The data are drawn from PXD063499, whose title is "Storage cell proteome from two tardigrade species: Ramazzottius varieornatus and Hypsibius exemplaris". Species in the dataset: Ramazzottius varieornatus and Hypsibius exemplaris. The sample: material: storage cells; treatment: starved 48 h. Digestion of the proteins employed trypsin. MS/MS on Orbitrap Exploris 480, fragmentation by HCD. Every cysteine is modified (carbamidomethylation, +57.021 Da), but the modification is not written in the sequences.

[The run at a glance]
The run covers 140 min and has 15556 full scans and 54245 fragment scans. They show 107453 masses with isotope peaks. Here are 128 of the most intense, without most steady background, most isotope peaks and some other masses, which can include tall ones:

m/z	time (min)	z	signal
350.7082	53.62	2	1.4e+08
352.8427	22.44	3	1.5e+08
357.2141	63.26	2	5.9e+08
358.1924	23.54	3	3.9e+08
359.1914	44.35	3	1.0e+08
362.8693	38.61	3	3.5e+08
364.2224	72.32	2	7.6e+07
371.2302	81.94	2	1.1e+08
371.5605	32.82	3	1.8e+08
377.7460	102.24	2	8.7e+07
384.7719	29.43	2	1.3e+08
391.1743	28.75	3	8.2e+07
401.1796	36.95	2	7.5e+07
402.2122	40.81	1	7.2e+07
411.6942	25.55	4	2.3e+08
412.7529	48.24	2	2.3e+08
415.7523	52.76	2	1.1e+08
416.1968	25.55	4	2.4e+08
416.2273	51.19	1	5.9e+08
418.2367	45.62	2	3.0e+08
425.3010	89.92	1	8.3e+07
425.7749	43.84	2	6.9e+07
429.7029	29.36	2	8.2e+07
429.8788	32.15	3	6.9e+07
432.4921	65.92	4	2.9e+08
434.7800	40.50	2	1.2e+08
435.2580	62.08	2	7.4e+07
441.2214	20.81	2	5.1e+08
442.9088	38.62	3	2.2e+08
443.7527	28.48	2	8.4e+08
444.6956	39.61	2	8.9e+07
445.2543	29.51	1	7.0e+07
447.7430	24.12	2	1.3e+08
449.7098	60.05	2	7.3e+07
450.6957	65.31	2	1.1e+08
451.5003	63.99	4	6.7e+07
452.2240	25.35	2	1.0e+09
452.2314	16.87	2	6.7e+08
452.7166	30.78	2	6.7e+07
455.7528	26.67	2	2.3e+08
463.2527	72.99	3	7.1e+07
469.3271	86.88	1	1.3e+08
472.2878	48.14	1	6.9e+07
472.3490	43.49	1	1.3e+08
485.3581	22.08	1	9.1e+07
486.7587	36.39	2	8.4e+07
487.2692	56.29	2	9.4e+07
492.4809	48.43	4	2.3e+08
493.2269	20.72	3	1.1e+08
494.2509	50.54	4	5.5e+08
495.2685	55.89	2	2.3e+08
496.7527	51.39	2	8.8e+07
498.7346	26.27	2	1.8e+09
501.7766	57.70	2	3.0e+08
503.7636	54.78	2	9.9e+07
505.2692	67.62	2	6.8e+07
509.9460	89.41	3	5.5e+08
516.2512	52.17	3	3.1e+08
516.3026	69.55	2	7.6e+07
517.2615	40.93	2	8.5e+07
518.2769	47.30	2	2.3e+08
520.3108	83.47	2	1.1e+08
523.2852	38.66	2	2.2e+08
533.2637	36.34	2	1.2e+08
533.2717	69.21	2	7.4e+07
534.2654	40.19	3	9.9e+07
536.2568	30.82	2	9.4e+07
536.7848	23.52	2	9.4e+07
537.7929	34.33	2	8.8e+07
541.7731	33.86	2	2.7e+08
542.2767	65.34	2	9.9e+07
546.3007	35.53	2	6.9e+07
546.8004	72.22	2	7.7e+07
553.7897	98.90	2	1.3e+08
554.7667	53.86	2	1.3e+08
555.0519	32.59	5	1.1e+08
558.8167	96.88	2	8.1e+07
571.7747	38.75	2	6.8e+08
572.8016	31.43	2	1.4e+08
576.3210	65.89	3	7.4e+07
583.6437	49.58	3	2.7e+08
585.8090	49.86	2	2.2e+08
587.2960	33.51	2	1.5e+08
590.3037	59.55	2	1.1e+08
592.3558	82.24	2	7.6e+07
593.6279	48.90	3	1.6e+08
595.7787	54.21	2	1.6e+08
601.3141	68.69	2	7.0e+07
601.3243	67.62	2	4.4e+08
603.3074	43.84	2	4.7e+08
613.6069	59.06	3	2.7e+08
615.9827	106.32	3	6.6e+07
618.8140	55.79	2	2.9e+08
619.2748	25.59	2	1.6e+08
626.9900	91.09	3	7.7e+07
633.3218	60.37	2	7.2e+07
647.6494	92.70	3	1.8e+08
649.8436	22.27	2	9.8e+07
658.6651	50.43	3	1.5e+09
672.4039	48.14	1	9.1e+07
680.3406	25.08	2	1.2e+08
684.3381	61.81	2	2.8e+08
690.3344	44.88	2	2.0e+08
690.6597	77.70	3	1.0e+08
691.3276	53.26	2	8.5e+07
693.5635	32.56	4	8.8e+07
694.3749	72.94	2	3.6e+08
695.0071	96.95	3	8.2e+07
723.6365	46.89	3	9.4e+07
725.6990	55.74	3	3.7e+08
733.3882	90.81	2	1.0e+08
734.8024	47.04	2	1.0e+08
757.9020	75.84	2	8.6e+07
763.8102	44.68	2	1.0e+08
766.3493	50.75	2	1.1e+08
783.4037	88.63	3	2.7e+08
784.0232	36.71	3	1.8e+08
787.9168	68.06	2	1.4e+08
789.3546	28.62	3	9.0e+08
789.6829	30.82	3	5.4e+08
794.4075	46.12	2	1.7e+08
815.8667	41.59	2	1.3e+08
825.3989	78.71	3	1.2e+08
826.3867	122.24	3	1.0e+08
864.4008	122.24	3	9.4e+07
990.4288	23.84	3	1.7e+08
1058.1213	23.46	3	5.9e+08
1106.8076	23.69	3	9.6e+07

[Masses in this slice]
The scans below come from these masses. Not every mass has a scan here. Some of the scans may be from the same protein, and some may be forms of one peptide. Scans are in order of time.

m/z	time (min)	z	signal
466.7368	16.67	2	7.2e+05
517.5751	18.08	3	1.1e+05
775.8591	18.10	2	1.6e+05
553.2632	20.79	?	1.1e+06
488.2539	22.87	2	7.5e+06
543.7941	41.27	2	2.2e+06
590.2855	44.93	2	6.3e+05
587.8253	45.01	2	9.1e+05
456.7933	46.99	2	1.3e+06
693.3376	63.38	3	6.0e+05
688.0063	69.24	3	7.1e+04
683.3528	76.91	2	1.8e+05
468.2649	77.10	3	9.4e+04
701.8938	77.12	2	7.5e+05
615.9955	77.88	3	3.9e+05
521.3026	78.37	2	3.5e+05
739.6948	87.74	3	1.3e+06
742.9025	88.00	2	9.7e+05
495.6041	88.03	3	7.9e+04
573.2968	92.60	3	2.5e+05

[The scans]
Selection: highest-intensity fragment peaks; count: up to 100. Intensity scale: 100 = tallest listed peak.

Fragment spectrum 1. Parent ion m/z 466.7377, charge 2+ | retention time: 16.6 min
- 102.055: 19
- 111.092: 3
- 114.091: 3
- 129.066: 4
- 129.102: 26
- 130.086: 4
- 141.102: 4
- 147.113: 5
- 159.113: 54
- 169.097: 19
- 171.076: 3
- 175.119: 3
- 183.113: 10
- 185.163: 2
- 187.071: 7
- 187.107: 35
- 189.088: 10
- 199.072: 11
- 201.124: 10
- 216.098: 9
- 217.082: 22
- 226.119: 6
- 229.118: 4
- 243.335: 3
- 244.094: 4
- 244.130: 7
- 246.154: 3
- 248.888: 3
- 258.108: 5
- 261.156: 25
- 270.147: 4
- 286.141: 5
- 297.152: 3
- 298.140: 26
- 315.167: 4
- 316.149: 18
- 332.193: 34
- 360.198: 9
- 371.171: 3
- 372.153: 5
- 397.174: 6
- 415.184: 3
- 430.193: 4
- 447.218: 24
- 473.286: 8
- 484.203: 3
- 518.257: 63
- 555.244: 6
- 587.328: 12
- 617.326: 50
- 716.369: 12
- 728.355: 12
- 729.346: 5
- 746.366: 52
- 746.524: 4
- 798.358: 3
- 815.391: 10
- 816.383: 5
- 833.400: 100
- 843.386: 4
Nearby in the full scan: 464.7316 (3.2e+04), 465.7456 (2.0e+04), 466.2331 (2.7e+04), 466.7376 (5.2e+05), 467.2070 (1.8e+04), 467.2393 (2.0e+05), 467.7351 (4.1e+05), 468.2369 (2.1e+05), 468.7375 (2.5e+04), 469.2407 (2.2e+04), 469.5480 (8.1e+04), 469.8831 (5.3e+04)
Ions assigned:
y1: 147.11
y2: 261.16
y3: 332.19
y4: 447.22
y5: 518.26
y6: 617.33
y7: 746.37
y8: 833.40
b2: 187.11
b3: 316.15
y1-H2O: 129.10
y1-NH3: 130.09
y2-NH3: 244.13
y3-NH3: 315.17
y4-NH3: 430.19
y7-H2O: 728.36
y7-NH3: 729.35
y8-H2O: 815.39
b2-H2O: 169.10
b3-H2O: 298.14
a2: 159.11
int. AD: 187.07
int. SE-CO: 189.09
int. SE-H2O: 199.07
int. EV-CO: 201.12
int. SE: 217.08
int. EV: 229.12
int. ADA: 258.11
int. VAD: 286.14
int. ADAN: 372.15
int. EVAD: 415.18
immonium E: 102.06
Rank 1: VSEVADANK
How sure: 0.99
Protein: Staphylococcal nuclease domain-containing protein 1 (RvY_09176-1, A0A1D1VD12)

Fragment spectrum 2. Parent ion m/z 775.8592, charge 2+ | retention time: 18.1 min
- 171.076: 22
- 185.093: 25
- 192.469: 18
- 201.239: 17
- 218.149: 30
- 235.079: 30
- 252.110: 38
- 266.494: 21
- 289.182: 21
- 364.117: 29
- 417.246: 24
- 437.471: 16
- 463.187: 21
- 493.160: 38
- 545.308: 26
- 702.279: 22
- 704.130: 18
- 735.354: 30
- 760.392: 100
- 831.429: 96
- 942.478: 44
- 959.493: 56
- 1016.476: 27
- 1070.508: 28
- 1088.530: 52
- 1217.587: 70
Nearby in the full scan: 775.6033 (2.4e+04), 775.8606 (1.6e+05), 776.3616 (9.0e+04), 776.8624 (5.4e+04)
Ions assigned:
y2: 218.15
y3: 289.18
y4: 417.25
y5: 545.31
y7: 760.39
y8: 831.43
y9: 959.49
y10: 1088.53
y11: 1217.59
b4: 463.19
y9-NH3: 942.48
y10-H2O: 1070.51
b6-H2O: 702.28
int. SM[Oxidation]E: 364.12
int. SM[Oxidation]EE: 493.16
Rank 1: VSM[Oxidation]EEQASQQQAAK
How sure: 0.99
Protein: Staphylococcal nuclease domain-containing protein 1 (RvY_09176-1, A0A1D1VD12)

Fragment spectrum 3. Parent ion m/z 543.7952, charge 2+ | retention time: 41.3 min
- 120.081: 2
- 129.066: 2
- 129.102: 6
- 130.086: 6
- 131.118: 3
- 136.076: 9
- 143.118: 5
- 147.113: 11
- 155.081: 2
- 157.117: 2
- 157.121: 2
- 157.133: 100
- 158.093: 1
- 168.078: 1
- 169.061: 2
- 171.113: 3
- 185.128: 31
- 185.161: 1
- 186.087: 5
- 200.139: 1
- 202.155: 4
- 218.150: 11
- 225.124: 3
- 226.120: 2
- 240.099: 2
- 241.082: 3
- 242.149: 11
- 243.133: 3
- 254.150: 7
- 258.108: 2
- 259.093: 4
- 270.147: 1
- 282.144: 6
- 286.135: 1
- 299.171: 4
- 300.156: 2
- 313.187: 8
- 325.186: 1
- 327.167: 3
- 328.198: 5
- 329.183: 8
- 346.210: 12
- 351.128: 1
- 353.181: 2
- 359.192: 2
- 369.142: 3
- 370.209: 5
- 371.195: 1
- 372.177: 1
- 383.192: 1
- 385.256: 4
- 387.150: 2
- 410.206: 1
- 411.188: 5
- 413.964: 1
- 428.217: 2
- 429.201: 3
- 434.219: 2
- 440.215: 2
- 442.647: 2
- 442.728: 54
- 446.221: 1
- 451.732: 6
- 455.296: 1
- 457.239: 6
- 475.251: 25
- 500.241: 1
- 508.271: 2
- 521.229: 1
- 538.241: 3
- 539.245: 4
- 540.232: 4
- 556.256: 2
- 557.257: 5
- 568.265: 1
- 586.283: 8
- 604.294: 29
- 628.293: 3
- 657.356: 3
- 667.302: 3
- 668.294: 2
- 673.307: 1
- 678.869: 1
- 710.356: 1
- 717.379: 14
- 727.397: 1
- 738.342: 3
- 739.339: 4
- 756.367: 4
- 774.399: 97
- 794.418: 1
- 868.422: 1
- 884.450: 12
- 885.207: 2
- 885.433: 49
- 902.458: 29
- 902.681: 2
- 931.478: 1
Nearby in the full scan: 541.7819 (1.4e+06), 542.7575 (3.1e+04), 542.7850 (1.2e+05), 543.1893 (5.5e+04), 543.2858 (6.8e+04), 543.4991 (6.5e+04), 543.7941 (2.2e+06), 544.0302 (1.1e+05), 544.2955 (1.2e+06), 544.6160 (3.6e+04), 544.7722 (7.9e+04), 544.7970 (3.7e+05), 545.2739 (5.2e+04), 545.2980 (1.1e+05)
Ions assigned:
y1: 147.11
y2: 218.15
y3: 346.21
y4: 475.25
y5: 604.29
y6: 717.38
y6++: 359.19
y7: 774.40
y8: 902.46
y8++: 451.73
y9++: 508.27
b2: 185.13
b3: 313.19
b4: 370.21
y1-H2O: 129.10
y1-NH3: 130.09
y2-H2O: 200.14
y3-H2O: 328.20
y3-NH3: 329.18
y4-H2O: 457.24
y5-H2O: 586.28
y8-H2O: 884.45
y8-NH3: 885.43
y8-H2O++: 442.73
b4-NH3: 353.18
a2: 157.13
int. GL-CO: 143.12
int. QG-CO: 158.09
int. GL: 171.11
int. QG: 186.09
int. LE-H2O: 225.12
int. EQ-H2O: 240.10
int. EE-H2O: 241.08
int. LQ: 242.15
int. LE: 243.13
int. EQ: 258.11
int. EE: 259.09
int. GLE-H2O: 282.14
int. LQG: 299.17
int. GLE: 300.16
int. EEQ-H2O: 369.14
int. LEE: 372.18
int. EEQ: 387.15
int. QGLE: 428.22
int. GLEE: 429.20
Rank 1: ALQGLEEQAK
How sure: 0.99
Protein: Staphylococcal nuclease domain-containing protein 1 (RvY_09176-1, A0A1D1VD12)

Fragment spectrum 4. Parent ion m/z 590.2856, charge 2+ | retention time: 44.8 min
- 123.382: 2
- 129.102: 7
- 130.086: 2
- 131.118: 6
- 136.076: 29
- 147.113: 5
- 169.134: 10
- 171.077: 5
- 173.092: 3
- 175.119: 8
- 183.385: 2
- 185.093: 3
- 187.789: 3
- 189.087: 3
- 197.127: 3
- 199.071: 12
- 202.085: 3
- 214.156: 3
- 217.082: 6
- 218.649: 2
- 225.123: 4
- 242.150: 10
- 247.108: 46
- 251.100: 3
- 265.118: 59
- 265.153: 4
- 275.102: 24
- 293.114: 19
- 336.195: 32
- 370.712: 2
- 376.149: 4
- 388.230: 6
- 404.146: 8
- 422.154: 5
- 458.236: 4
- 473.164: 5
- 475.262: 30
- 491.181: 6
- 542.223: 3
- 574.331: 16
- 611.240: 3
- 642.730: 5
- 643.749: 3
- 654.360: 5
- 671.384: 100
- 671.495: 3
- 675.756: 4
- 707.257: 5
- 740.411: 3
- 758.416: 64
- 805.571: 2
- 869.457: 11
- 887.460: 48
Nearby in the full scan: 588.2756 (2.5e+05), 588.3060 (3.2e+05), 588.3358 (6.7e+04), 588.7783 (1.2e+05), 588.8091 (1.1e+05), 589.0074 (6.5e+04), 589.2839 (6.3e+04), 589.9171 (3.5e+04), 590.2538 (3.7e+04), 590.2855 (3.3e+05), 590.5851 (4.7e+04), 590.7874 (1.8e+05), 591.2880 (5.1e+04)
Ions assigned:
y1: 175.12
y3: 388.23
y4: 475.26
y5: 574.33
y6: 671.38
y6++: 336.20
y7: 758.42
y8: 887.46
b2: 293.11
b3: 422.15
y4-NH3: 458.24
y6-NH3: 654.36
y7-H2O: 740.41
b2-H2O: 275.10
b3-H2O: 404.15
b4-H2O: 491.18
a2: 265.12
int. PV-CO: 169.13
int. SP: 185.09
int. ES-CO: 189.09
int. PV: 197.13
int. ES-H2O: 199.07
int. ES: 217.08
immonium Y: 136.08
Rank 1: EYESPVSNVR
How sure: 0.99
Protein: Staphylococcal nuclease domain-containing protein 1 (RvY_09176-1, A0A1D1VD12)

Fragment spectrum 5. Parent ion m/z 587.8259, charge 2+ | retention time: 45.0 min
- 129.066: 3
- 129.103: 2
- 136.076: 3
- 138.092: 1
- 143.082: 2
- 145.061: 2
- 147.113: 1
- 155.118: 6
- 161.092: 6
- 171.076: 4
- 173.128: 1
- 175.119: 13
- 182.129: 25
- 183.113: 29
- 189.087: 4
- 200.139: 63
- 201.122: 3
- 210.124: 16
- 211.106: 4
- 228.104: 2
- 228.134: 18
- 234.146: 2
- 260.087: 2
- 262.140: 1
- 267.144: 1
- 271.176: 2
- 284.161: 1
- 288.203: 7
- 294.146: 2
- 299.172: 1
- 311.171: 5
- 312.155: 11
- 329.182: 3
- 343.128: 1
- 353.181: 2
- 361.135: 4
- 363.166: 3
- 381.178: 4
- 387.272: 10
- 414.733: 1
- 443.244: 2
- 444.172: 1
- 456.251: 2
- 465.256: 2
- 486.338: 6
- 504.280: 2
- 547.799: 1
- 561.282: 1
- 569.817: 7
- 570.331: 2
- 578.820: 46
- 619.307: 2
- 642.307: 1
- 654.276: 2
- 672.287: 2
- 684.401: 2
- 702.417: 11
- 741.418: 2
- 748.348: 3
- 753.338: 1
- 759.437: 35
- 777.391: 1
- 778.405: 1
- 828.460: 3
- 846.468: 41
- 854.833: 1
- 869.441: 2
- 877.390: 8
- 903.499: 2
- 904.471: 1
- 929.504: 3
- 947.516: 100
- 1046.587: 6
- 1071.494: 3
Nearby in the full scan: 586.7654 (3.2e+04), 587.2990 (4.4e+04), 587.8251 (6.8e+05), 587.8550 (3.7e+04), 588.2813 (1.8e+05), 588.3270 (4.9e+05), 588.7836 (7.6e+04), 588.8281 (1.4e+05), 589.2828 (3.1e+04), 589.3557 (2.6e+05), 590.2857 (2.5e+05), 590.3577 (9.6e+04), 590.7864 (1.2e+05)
Ions assigned:
y1: 175.12
y2: 288.20
y3: 387.27
y4: 486.34
y6: 702.42
y7: 759.44
y8: 846.47
y9: 947.52
y10: 1046.59
b2: 228.13
b3: 329.18
y2-NH3: 271.18
y6-H2O: 684.40
y8-H2O: 828.46
y8-H2O++: 414.73
y9-H2O: 929.50
y9-H2O++: 465.26
b2-H2O: 210.12
b2-NH3: 211.11
b3-H2O: 311.17
b3-NH3: 312.16
b7-NH3: 672.29
b9-H2O: 869.44
a2: 200.14
precursor-H2O++: 578.82
int. SG: 145.06
int. TS-CO: 161.09
int. TS-H2O: 171.08
int. VT-CO: 173.13
int. VT-H2O: 183.11
int. TS: 189.09
int. VT: 201.12
int. SGD: 260.09
int. TSGD: 361.14
Rank 1: QVTSGDTVVIR
How sure: 0.99
Protein: Staphylococcal nuclease domain-containing protein 1 (RvY_09176-1, A0A1D1VD12)
Further peaks fit a co-eluting peptide: NLAEEDSEIR, 2+, precursor 588.28. Ions: b3 299.17, y4 504.28, y5 619.31, y6 748.35, y7 877.39

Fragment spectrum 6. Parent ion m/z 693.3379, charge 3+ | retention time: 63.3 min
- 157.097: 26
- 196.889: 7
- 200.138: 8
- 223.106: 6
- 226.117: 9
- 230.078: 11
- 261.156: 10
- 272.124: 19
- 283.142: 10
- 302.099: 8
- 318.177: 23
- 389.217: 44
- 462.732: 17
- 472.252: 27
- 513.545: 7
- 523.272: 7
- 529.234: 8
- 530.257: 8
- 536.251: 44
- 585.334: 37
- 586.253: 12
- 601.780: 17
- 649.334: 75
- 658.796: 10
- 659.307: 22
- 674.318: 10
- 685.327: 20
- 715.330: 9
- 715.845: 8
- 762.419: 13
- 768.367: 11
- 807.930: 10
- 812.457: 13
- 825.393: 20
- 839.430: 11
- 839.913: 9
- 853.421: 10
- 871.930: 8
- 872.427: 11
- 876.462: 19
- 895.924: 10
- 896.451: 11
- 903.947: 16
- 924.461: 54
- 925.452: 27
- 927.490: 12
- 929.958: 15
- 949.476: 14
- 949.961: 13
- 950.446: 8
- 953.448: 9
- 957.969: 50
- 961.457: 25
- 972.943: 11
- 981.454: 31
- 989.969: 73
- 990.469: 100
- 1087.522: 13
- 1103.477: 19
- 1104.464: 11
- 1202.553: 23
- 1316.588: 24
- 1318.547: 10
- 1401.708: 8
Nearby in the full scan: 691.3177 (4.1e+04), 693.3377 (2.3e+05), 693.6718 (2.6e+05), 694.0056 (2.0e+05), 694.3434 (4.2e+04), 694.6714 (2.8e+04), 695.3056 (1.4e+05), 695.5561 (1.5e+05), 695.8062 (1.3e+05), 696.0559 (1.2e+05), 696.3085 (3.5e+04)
Ions assigned:
y2: 261.16
y3: 318.18
y4: 389.22
y5: 536.25
y6: 649.33
y7: 762.42
y8: 876.46
y15++: 839.43
y16++: 903.95
y17++: 961.46
y18++: 989.97
b2: 157.10
b3: 272.12
b5: 529.23
b6: 685.33
b8: 853.42
b9: 924.46
b9++: 462.73
b10: 1087.52
b11: 1202.55
b11++: 601.78
b12: 1316.59
b12++: 658.80
b13++: 715.33
y5-CH4SO: 472.25
y6-CH4SO: 585.33
y9-CH4SO: 927.49
y18-CH4SO++: 957.97
y18-NH3++: 981.45
int. DN: 230.08
int. GDE: 302.10
y18++ M+1: 990.47
Rank 1: VGDEQRPAAYDNLLM[Oxidation]AGNK
How sure: 0.99
Protein: Staphylococcal nuclease domain-containing protein 1 (RvY_09176-1, A0A1D1VD12)

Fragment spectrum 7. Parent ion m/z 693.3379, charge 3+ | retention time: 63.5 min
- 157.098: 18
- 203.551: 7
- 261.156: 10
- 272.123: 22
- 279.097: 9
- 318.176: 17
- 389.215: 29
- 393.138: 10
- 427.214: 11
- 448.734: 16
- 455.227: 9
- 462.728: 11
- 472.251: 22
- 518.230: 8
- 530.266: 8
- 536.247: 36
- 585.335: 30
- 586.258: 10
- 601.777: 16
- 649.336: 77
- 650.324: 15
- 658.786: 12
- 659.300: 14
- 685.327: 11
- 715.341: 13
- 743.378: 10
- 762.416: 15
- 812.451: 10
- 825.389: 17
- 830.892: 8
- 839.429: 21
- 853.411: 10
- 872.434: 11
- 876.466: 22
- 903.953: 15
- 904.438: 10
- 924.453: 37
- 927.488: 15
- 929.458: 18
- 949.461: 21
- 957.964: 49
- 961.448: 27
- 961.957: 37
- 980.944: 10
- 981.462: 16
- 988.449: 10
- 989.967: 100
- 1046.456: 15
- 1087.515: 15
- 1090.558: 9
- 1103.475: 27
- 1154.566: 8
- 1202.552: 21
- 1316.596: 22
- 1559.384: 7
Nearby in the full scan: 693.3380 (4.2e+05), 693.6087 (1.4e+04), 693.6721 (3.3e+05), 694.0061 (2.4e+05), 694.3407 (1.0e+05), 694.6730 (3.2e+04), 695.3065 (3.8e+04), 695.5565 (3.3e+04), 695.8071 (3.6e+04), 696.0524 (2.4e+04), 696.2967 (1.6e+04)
Same precursor as scan 6 and at about the same time. Shared peaks include that scan's y5, y6, y7, y8, y15++, y16++, y17++ and y18++.
Ions assigned:
y2: 261.16
y3: 318.18
y4: 389.22
y5: 536.25
y6: 649.34
y7: 762.42
y8: 876.47
y10: 1154.57
y15++: 839.43
y16++: 903.95
y17++: 961.45
y18++: 989.97
b2: 157.10
b3: 272.12
b6: 685.33
b8: 853.41
b8++: 427.21
b9: 924.45
b9++: 462.73
b10: 1087.52
b11: 1202.55
b11++: 601.78
b12: 1316.60
b12++: 658.79
b13++: 715.34
y5-CH4SO: 472.25
y6-CH4SO: 585.34
y9-CH4SO: 927.49
y10-CH4SO: 1090.56
y17-CH4SO++: 929.46
y18-CH4SO++: 957.96
y18-H2O++: 980.94
y18-NH3++: 981.46
int. YD: 279.10
int. YDN: 393.14
y17++ M+1: 961.96
Rank 1: VGDEQRPAAYDNLLM[Oxidation]AGNK
How sure: 0.99
Protein: Staphylococcal nuclease domain-containing protein 1 (RvY_09176-1, A0A1D1VD12)

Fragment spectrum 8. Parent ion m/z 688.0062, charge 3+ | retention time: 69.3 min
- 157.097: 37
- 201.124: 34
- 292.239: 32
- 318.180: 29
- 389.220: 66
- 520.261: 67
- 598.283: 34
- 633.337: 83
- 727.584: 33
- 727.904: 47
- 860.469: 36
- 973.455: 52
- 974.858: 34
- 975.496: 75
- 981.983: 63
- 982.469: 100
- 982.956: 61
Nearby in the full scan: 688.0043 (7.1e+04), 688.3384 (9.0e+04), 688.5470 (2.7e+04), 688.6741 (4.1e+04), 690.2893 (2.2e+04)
Relative to scan 6, the neutral mass is about 16.00 Da lighter. The peaks in common include that scan's b2, y3 and y4. Moved by the same mass, divided by the ion's charge: scan 6's y5 to 520.26, y6 to 633.34, y8 to 860.47, y18++ to 981.98.
Ions assigned:
y3: 318.18
y4: 389.22
y5: 520.26
y6: 633.34
y8: 860.47
y9: 975.50
y18++: 981.98
b2: 157.10
y18-NH3++: 973.46
Rank 1: VGDEQRPAAYDNLLMAGNK
How sure: 0.90
Protein: Staphylococcal nuclease domain-containing protein 1 (RvY_09176-1, A0A1D1VD12)

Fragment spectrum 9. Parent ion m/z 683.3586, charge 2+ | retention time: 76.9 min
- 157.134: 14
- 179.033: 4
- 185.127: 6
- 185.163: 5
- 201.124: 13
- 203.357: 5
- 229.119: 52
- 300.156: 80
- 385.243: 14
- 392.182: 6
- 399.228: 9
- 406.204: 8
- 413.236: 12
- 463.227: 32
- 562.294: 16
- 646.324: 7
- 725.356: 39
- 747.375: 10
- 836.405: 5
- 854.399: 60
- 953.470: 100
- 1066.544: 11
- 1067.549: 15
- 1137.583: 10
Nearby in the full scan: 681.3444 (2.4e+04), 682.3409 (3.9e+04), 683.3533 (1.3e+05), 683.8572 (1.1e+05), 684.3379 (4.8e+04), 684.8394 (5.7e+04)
Ions assigned:
y4: 406.20
y5: 463.23
y6: 562.29
y7: 725.36
y8: 854.40
y9: 953.47
y10: 1066.54
y11: 1137.58
b2: 229.12
b3: 300.16
b4: 413.24
a2: 201.12
a4: 385.24
int. AI-CO: 157.13
int. AI: 185.13
int. VEY: 392.18
Rank 1: LDAIVEYVGSGSR
How sure: 0.90
Protein: Staphylococcal nuclease domain-containing protein 1 (RvY_09176-1, A0A1D1VD12)

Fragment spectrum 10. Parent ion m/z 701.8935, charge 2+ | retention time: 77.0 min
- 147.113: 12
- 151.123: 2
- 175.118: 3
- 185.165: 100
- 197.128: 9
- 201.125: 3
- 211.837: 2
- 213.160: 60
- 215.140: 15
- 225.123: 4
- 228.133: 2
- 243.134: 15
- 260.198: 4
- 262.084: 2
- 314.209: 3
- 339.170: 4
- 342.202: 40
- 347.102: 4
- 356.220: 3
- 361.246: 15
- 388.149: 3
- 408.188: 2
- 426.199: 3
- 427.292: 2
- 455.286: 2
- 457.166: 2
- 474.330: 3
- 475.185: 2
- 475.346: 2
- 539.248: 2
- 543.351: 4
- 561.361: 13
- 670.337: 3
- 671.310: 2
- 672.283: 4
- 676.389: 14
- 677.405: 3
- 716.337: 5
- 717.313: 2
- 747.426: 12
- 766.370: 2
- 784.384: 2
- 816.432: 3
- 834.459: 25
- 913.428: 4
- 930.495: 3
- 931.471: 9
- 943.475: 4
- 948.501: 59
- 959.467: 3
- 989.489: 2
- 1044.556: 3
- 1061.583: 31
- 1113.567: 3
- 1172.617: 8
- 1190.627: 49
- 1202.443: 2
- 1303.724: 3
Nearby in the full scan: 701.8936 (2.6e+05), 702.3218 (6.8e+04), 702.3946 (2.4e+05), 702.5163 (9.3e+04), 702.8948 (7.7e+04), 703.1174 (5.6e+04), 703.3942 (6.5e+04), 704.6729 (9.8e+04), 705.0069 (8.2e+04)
Ions assigned:
y1: 147.11
y2: 260.20
y3: 361.25
y4: 474.33
y5: 561.36
y6: 676.39
y7: 747.43
y8: 834.46
y9: 948.50
y10: 1061.58
y11: 1190.63
y12: 1303.72
b2: 213.16
b3: 342.20
b4: 455.29
y5-H2O: 543.35
y9-H2O: 930.50
y9-NH3: 931.47
y10-NH3: 1044.56
y11-H2O: 1172.62
a2: 185.17
a3: 314.21
a4: 427.29
int. IT-H2O: 197.13
int. SI: 201.13
int. IT: 215.14
int. IE-H2O: 225.12
int. IN: 228.13
int. IE: 243.13
int. IEI: 356.22
int. NSAD: 388.15
Rank 1: VIEINSADSITIK
How sure: 0.99
Protein: Staphylococcal nuclease domain-containing protein 1 (RvY_09176-1, A0A1D1VD12)

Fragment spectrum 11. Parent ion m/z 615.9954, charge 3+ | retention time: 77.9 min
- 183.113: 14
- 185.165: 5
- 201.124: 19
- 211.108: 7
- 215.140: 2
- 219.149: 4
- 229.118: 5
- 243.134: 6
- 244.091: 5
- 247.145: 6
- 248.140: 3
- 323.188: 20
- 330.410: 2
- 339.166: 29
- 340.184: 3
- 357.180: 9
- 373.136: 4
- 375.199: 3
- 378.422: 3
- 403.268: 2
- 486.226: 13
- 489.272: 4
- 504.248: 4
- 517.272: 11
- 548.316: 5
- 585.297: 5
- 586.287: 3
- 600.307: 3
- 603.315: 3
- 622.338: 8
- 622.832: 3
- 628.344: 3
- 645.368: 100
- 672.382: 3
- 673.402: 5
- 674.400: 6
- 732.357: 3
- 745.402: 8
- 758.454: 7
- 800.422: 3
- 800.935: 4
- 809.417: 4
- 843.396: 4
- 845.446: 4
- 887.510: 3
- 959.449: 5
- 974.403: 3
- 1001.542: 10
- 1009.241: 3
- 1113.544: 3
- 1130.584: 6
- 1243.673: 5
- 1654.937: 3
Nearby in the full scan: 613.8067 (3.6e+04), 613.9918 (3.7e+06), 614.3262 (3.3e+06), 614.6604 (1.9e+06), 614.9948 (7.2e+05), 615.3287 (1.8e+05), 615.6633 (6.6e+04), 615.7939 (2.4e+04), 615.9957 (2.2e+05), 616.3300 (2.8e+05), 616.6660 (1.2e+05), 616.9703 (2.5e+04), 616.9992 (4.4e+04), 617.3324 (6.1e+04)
Ions assigned:
y5: 548.32
y6: 645.37
y6++: 323.19
y7: 758.45
y8: 887.51
y9: 1001.54
y10: 1130.58
y11: 1243.67
y11++: 622.34
y13++: 745.40
b2: 229.12
b3: 357.18
b4: 504.25
b5: 603.32
b7: 845.45
y6-NH3: 628.34
y10-NH3: 1113.54
y14-H2O++: 800.42
y14-NH3++: 800.94
b2-H2O: 211.11
b3-H2O: 339.17
b5-H2O: 585.30
b5-NH3: 586.29
a2: 201.12
int. LE-CO: 215.14
int. FV-CO: 219.15
int. LE: 243.13
int. FV: 247.15
int. ENE: 373.14
int. FVLE: 489.27
Rank 1: EVQFVLENEIPGSTRK
How sure: 0.99
Protein: Staphylococcal nuclease domain-containing protein 1 (RvY_09176-1, A0A1D1VD12)

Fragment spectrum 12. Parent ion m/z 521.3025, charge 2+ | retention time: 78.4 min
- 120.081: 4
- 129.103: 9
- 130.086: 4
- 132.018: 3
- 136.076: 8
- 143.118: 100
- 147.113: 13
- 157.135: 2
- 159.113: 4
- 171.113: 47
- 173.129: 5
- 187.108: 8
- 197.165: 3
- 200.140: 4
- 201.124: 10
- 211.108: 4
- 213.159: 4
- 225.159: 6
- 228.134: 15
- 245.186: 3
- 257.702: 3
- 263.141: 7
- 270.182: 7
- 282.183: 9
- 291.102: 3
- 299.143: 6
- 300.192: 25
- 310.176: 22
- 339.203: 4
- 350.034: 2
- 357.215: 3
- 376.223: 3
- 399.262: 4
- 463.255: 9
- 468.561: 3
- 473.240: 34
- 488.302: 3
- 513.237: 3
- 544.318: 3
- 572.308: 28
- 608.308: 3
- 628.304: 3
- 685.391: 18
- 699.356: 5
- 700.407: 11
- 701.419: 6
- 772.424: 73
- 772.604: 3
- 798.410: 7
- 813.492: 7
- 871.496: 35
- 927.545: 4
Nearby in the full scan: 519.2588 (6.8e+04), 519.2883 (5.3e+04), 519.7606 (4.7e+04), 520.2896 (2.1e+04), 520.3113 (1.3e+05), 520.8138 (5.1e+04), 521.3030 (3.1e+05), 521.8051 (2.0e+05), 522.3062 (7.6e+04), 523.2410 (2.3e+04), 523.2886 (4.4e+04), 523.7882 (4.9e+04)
Ions assigned:
y1: 147.11
y2: 310.18
y3: 473.24
y4: 572.31
y5: 685.39
y6: 772.42
y7: 871.50
b2: 171.11
b3: 270.18
b4: 357.22
y1-H2O: 129.10
y1-NH3: 130.09
b4-H2O: 339.20
a2: 143.12
int. VS-CO: 159.11
int. SI-CO: 173.13
int. VS: 187.11
int. SI: 201.12
int. LV: 213.16
int. VY: 263.14
int. LVS-H2O: 282.18
int. LVS: 300.19
int. IVY: 376.22
int. VSIV: 399.26
int. SIVY: 463.26
immonium Y: 136.08
Rank 1: GLVSIVYYK
How sure: 0.99
Protein: Staphylococcal nuclease domain-containing protein 1 (RvY_09176-1, A0A1D1VD12)

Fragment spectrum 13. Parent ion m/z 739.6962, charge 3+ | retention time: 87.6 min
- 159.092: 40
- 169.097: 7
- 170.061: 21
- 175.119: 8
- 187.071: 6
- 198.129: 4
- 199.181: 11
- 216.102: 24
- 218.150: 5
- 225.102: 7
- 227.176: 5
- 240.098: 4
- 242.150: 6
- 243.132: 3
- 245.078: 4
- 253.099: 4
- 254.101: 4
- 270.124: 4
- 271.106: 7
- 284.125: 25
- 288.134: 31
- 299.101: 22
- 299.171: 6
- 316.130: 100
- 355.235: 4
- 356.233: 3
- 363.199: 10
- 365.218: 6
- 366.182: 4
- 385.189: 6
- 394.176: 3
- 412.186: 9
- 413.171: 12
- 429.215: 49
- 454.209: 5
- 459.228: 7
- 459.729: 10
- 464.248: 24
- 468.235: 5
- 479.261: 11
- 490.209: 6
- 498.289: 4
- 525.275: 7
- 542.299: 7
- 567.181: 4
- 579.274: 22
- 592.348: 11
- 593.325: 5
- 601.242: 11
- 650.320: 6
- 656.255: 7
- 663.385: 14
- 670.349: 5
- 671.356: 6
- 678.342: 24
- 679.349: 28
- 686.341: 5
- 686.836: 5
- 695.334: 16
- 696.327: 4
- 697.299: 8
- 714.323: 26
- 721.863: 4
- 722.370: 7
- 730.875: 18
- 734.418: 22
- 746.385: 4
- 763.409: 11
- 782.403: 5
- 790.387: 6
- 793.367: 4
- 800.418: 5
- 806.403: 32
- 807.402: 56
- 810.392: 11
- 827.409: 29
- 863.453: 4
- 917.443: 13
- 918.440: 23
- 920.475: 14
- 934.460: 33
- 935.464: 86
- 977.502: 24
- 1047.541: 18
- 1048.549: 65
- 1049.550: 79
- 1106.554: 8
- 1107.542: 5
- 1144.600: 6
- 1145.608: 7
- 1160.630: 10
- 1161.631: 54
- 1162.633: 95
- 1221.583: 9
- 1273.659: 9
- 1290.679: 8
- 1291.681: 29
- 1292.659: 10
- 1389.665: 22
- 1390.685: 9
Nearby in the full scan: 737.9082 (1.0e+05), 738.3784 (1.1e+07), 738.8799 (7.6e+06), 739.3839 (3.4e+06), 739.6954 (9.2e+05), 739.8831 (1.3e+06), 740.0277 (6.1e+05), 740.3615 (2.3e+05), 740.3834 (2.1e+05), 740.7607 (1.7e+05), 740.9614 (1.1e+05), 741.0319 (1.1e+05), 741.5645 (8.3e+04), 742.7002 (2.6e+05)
Ions assigned:
y2: 218.15
y3: 365.22
y4: 479.26
y5: 592.35
y6: 663.39
y7: 734.42
y8: 863.45
y9: 920.48
y10: 977.50
y11: 1106.55
y12: 1221.58
y14: 1389.67
y14++: 695.33
b6: 601.24
b7: 714.32
b8: 827.41
y14-H2O++: 686.34
y14-NH3++: 686.84
b7-H2O: 696.33
b7-NH3: 697.30
b8-CH4SO: 763.41
b8-NH3: 810.39
Rank 1: M[Oxidation]GPNGQILPADEGGEAALNFAK picked at isotope +1
How sure: 0.70
Alternatives: MGP[Oxidation]NGQILPADEGGEAALNFAK picked at isotope +1 (0.30)
Protein: Staphylococcal nuclease domain-containing protein 1 (RvY_09176-1, A0A1D1VD12)

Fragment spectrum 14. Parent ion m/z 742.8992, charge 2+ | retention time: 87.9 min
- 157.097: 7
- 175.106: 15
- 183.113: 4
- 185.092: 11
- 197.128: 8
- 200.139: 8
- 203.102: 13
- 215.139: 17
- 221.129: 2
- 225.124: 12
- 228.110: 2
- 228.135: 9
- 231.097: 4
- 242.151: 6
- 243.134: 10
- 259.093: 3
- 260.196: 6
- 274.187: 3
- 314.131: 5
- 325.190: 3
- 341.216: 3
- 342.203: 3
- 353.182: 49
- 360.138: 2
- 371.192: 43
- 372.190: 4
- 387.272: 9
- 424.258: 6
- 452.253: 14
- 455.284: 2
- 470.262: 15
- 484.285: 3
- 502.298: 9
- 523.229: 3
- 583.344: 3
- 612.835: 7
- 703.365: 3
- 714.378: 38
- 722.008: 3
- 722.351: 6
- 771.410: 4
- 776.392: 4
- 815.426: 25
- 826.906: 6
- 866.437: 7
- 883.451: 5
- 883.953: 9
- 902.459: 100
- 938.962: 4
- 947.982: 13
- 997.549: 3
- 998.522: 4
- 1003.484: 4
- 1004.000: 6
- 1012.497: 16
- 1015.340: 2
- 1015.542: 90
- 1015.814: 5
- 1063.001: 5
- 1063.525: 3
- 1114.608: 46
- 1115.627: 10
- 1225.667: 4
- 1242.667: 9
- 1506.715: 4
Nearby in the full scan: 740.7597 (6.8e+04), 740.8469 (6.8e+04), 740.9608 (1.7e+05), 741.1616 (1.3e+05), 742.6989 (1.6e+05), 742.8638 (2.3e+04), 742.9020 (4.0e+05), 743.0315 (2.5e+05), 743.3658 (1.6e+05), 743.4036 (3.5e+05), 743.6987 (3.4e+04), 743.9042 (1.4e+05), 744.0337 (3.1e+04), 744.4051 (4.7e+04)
Ions assigned:
y2: 274.19
y3: 387.27
y4: 502.30
y6: 714.38
y7: 815.43
y8: 902.46
y9: 1015.54
y10: 1114.61
y11: 1242.67
b2: 243.13
b3: 371.19
b4: 470.26
b5: 583.34
y4-H2O: 484.29
y9-NH3: 998.52
y11-H2O++: 612.84
b2-H2O: 225.12
b3-H2O: 353.18
b4-H2O: 452.25
a2: 215.14
int. QV-CO: 200.14
int. QV: 228.14
int. LQ: 242.15
int. LQV: 341.22
Rank 1: ELQVLSTPDDLVR
How sure: 0.99
Protein: Staphylococcal nuclease domain-containing protein 1 (RvY_09176-1, A0A1D1VD12)

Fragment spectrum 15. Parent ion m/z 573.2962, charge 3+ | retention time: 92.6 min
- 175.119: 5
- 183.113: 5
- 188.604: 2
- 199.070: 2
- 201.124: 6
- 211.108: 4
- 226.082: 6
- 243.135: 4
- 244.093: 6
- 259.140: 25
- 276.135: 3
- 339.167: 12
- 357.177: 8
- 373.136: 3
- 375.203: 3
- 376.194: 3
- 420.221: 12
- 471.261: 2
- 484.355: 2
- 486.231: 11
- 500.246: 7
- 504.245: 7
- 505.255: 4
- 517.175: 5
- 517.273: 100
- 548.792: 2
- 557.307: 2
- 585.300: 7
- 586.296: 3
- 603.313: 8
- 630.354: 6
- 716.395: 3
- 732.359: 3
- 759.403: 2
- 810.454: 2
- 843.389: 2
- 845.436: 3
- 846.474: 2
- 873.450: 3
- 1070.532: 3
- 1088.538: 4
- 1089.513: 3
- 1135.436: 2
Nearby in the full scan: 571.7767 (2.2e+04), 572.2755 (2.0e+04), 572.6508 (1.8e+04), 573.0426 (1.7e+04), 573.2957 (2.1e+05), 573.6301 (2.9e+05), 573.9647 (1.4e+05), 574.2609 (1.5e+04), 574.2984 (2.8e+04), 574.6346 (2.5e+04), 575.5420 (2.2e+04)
Against scan 11, the neutral mass is about 128.10 Da lighter. Recurring here: scan 11's b3, b4, b5 and b7. Shifted by that mass, divided by the ion's charge: that scan's y5 to 420.22 (y4 here), y6 to 517.27 (y5 here), y6++ to 259.14 (y5++ here), y7 to 630.35 (y6 here), y8 to 759.40 (y7 here).
Ions assigned:
y1: 175.12
y4: 420.22
y5: 517.27
y5++: 259.14
y6: 630.35
y7: 759.40
y8: 873.45
b3: 357.18
b4: 504.25
b5: 603.31
b6: 716.40
b7: 845.44
b9: 1088.54
y5-NH3: 500.25
b2-H2O: 211.11
b3-H2O: 339.17
b4-H2O: 486.23
b5-H2O: 585.30
b5-NH3: 586.30
b9-H2O: 1070.53
a2: 201.12
int. EN-H2O: 226.08
int. LE: 243.14
int. EN: 244.09
int. QF: 276.14
int. ENE: 373.14
int. VQF: 375.20
Rank 1: EVQFVLENEIPGSTR
How sure: 0.99
Protein: Staphylococcal nuclease domain-containing protein 1 (RvY_09176-1, A0A1D1VD12)

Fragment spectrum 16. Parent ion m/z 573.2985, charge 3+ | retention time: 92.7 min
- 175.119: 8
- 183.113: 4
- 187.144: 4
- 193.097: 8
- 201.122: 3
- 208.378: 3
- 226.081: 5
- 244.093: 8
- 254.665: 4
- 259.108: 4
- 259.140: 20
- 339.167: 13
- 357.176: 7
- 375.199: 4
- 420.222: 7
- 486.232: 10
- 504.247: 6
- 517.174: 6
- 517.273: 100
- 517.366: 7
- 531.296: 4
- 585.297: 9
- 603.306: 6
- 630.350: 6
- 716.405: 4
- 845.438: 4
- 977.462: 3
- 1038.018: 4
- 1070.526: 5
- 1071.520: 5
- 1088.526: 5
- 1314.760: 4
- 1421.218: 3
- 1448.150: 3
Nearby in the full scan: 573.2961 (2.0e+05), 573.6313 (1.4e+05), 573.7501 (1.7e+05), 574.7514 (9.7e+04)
Same precursor as scan 15 and at about the same time. Shared peaks include scan 15's b6, b7, b9, y1, y4, y5, y5++ and y6.
Ions assigned:
y1: 175.12
y4: 420.22
y5: 517.27
y5++: 259.14
y6: 630.35
b3: 357.18
b4: 504.25
b5: 603.31
b6: 716.41
b7: 845.44
b9: 1088.53
b3-H2O: 339.17
b4-H2O: 486.23
b5-H2O: 585.30
b9-H2O: 1070.53
a2: 201.12
int. EN-H2O: 226.08
int. EN: 244.09
b9-H2O M+1: 1071.52
Rank 1: EVQFVLENEIPGSTR
How sure: 0.99
Protein: Staphylococcal nuclease domain-containing protein 1 (RvY_09176-1, A0A1D1VD12)

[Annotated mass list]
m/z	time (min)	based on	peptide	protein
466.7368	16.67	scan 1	VSEVADANK	Staphylococcal nuclease domain-containing protein 1 (A0A1D1VD12)
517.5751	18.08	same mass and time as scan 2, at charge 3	VSM[Oxidation]EEQASQQQAAK	Staphylococcal nuclease domain-containing protein 1 (A0A1D1VD12)
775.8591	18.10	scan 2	VSM[Oxidation]EEQASQQQAAK	Staphylococcal nuclease domain-containing protein 1 (A0A1D1VD12)
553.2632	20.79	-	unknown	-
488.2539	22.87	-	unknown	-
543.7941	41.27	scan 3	ALQGLEEQAK	Staphylococcal nuclease domain-containing protein 1 (A0A1D1VD12)
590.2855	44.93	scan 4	EYESPVSNVR	Staphylococcal nuclease domain-containing protein 1 (A0A1D1VD12)
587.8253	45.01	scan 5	QVTSGDTVVIR	Staphylococcal nuclease domain-containing protein 1 (A0A1D1VD12)
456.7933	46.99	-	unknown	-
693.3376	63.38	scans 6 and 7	VGDEQRPAAYDNLLM[Oxidation]AGNK	Staphylococcal nuclease domain-containing protein 1 (A0A1D1VD12)
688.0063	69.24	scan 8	VGDEQRPAAYDNLLMAGNK	Staphylococcal nuclease domain-containing protein 1 (A0A1D1VD12)
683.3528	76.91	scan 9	LDAIVEYVGSGSR	Staphylococcal nuclease domain-containing protein 1 (A0A1D1VD12)
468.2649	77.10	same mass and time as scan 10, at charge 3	VIEINSADSITIK	Staphylococcal nuclease domain-containing protein 1 (A0A1D1VD12)
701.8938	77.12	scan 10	VIEINSADSITIK	Staphylococcal nuclease domain-containing protein 1 (A0A1D1VD12)
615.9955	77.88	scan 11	EVQFVLENEIPGSTRK	Staphylococcal nuclease domain-containing protein 1 (A0A1D1VD12)
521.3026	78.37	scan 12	GLVSIVYYK	Staphylococcal nuclease domain-containing protein 1 (A0A1D1VD12)
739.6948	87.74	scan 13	M[Oxidation]GPNGQILPADEGGEAALNFAK picked at isotope +1 (site uncertain)	Staphylococcal nuclease domain-containing protein 1 (A0A1D1VD12)
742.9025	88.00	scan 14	ELQVLSTPDDLVR	Staphylococcal nuclease domain-containing protein 1 (A0A1D1VD12)
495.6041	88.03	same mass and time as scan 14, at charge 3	ELQVLSTPDDLVR	Staphylococcal nuclease domain-containing protein 1 (A0A1D1VD12)
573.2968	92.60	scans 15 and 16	EVQFVLENEIPGSTR	Staphylococcal nuclease domain-containing protein 1 (A0A1D1VD12)

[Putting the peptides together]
- Scans 1, 2, 3, 4, 5, 6, 7, 8, 9, 10, 11, 12, 13, 14, 15 and 16: 13 peptides of Staphylococcal nuclease domain-containing protein 1 (RvY_09176-1, A0A1D1VD12). These scans cover residues 2-15, 23-33, 86-101, 143-152, 169-181, 323-332, 342-354, 455-482, 501-509, 522-534 and 561-582 of its 907 residues.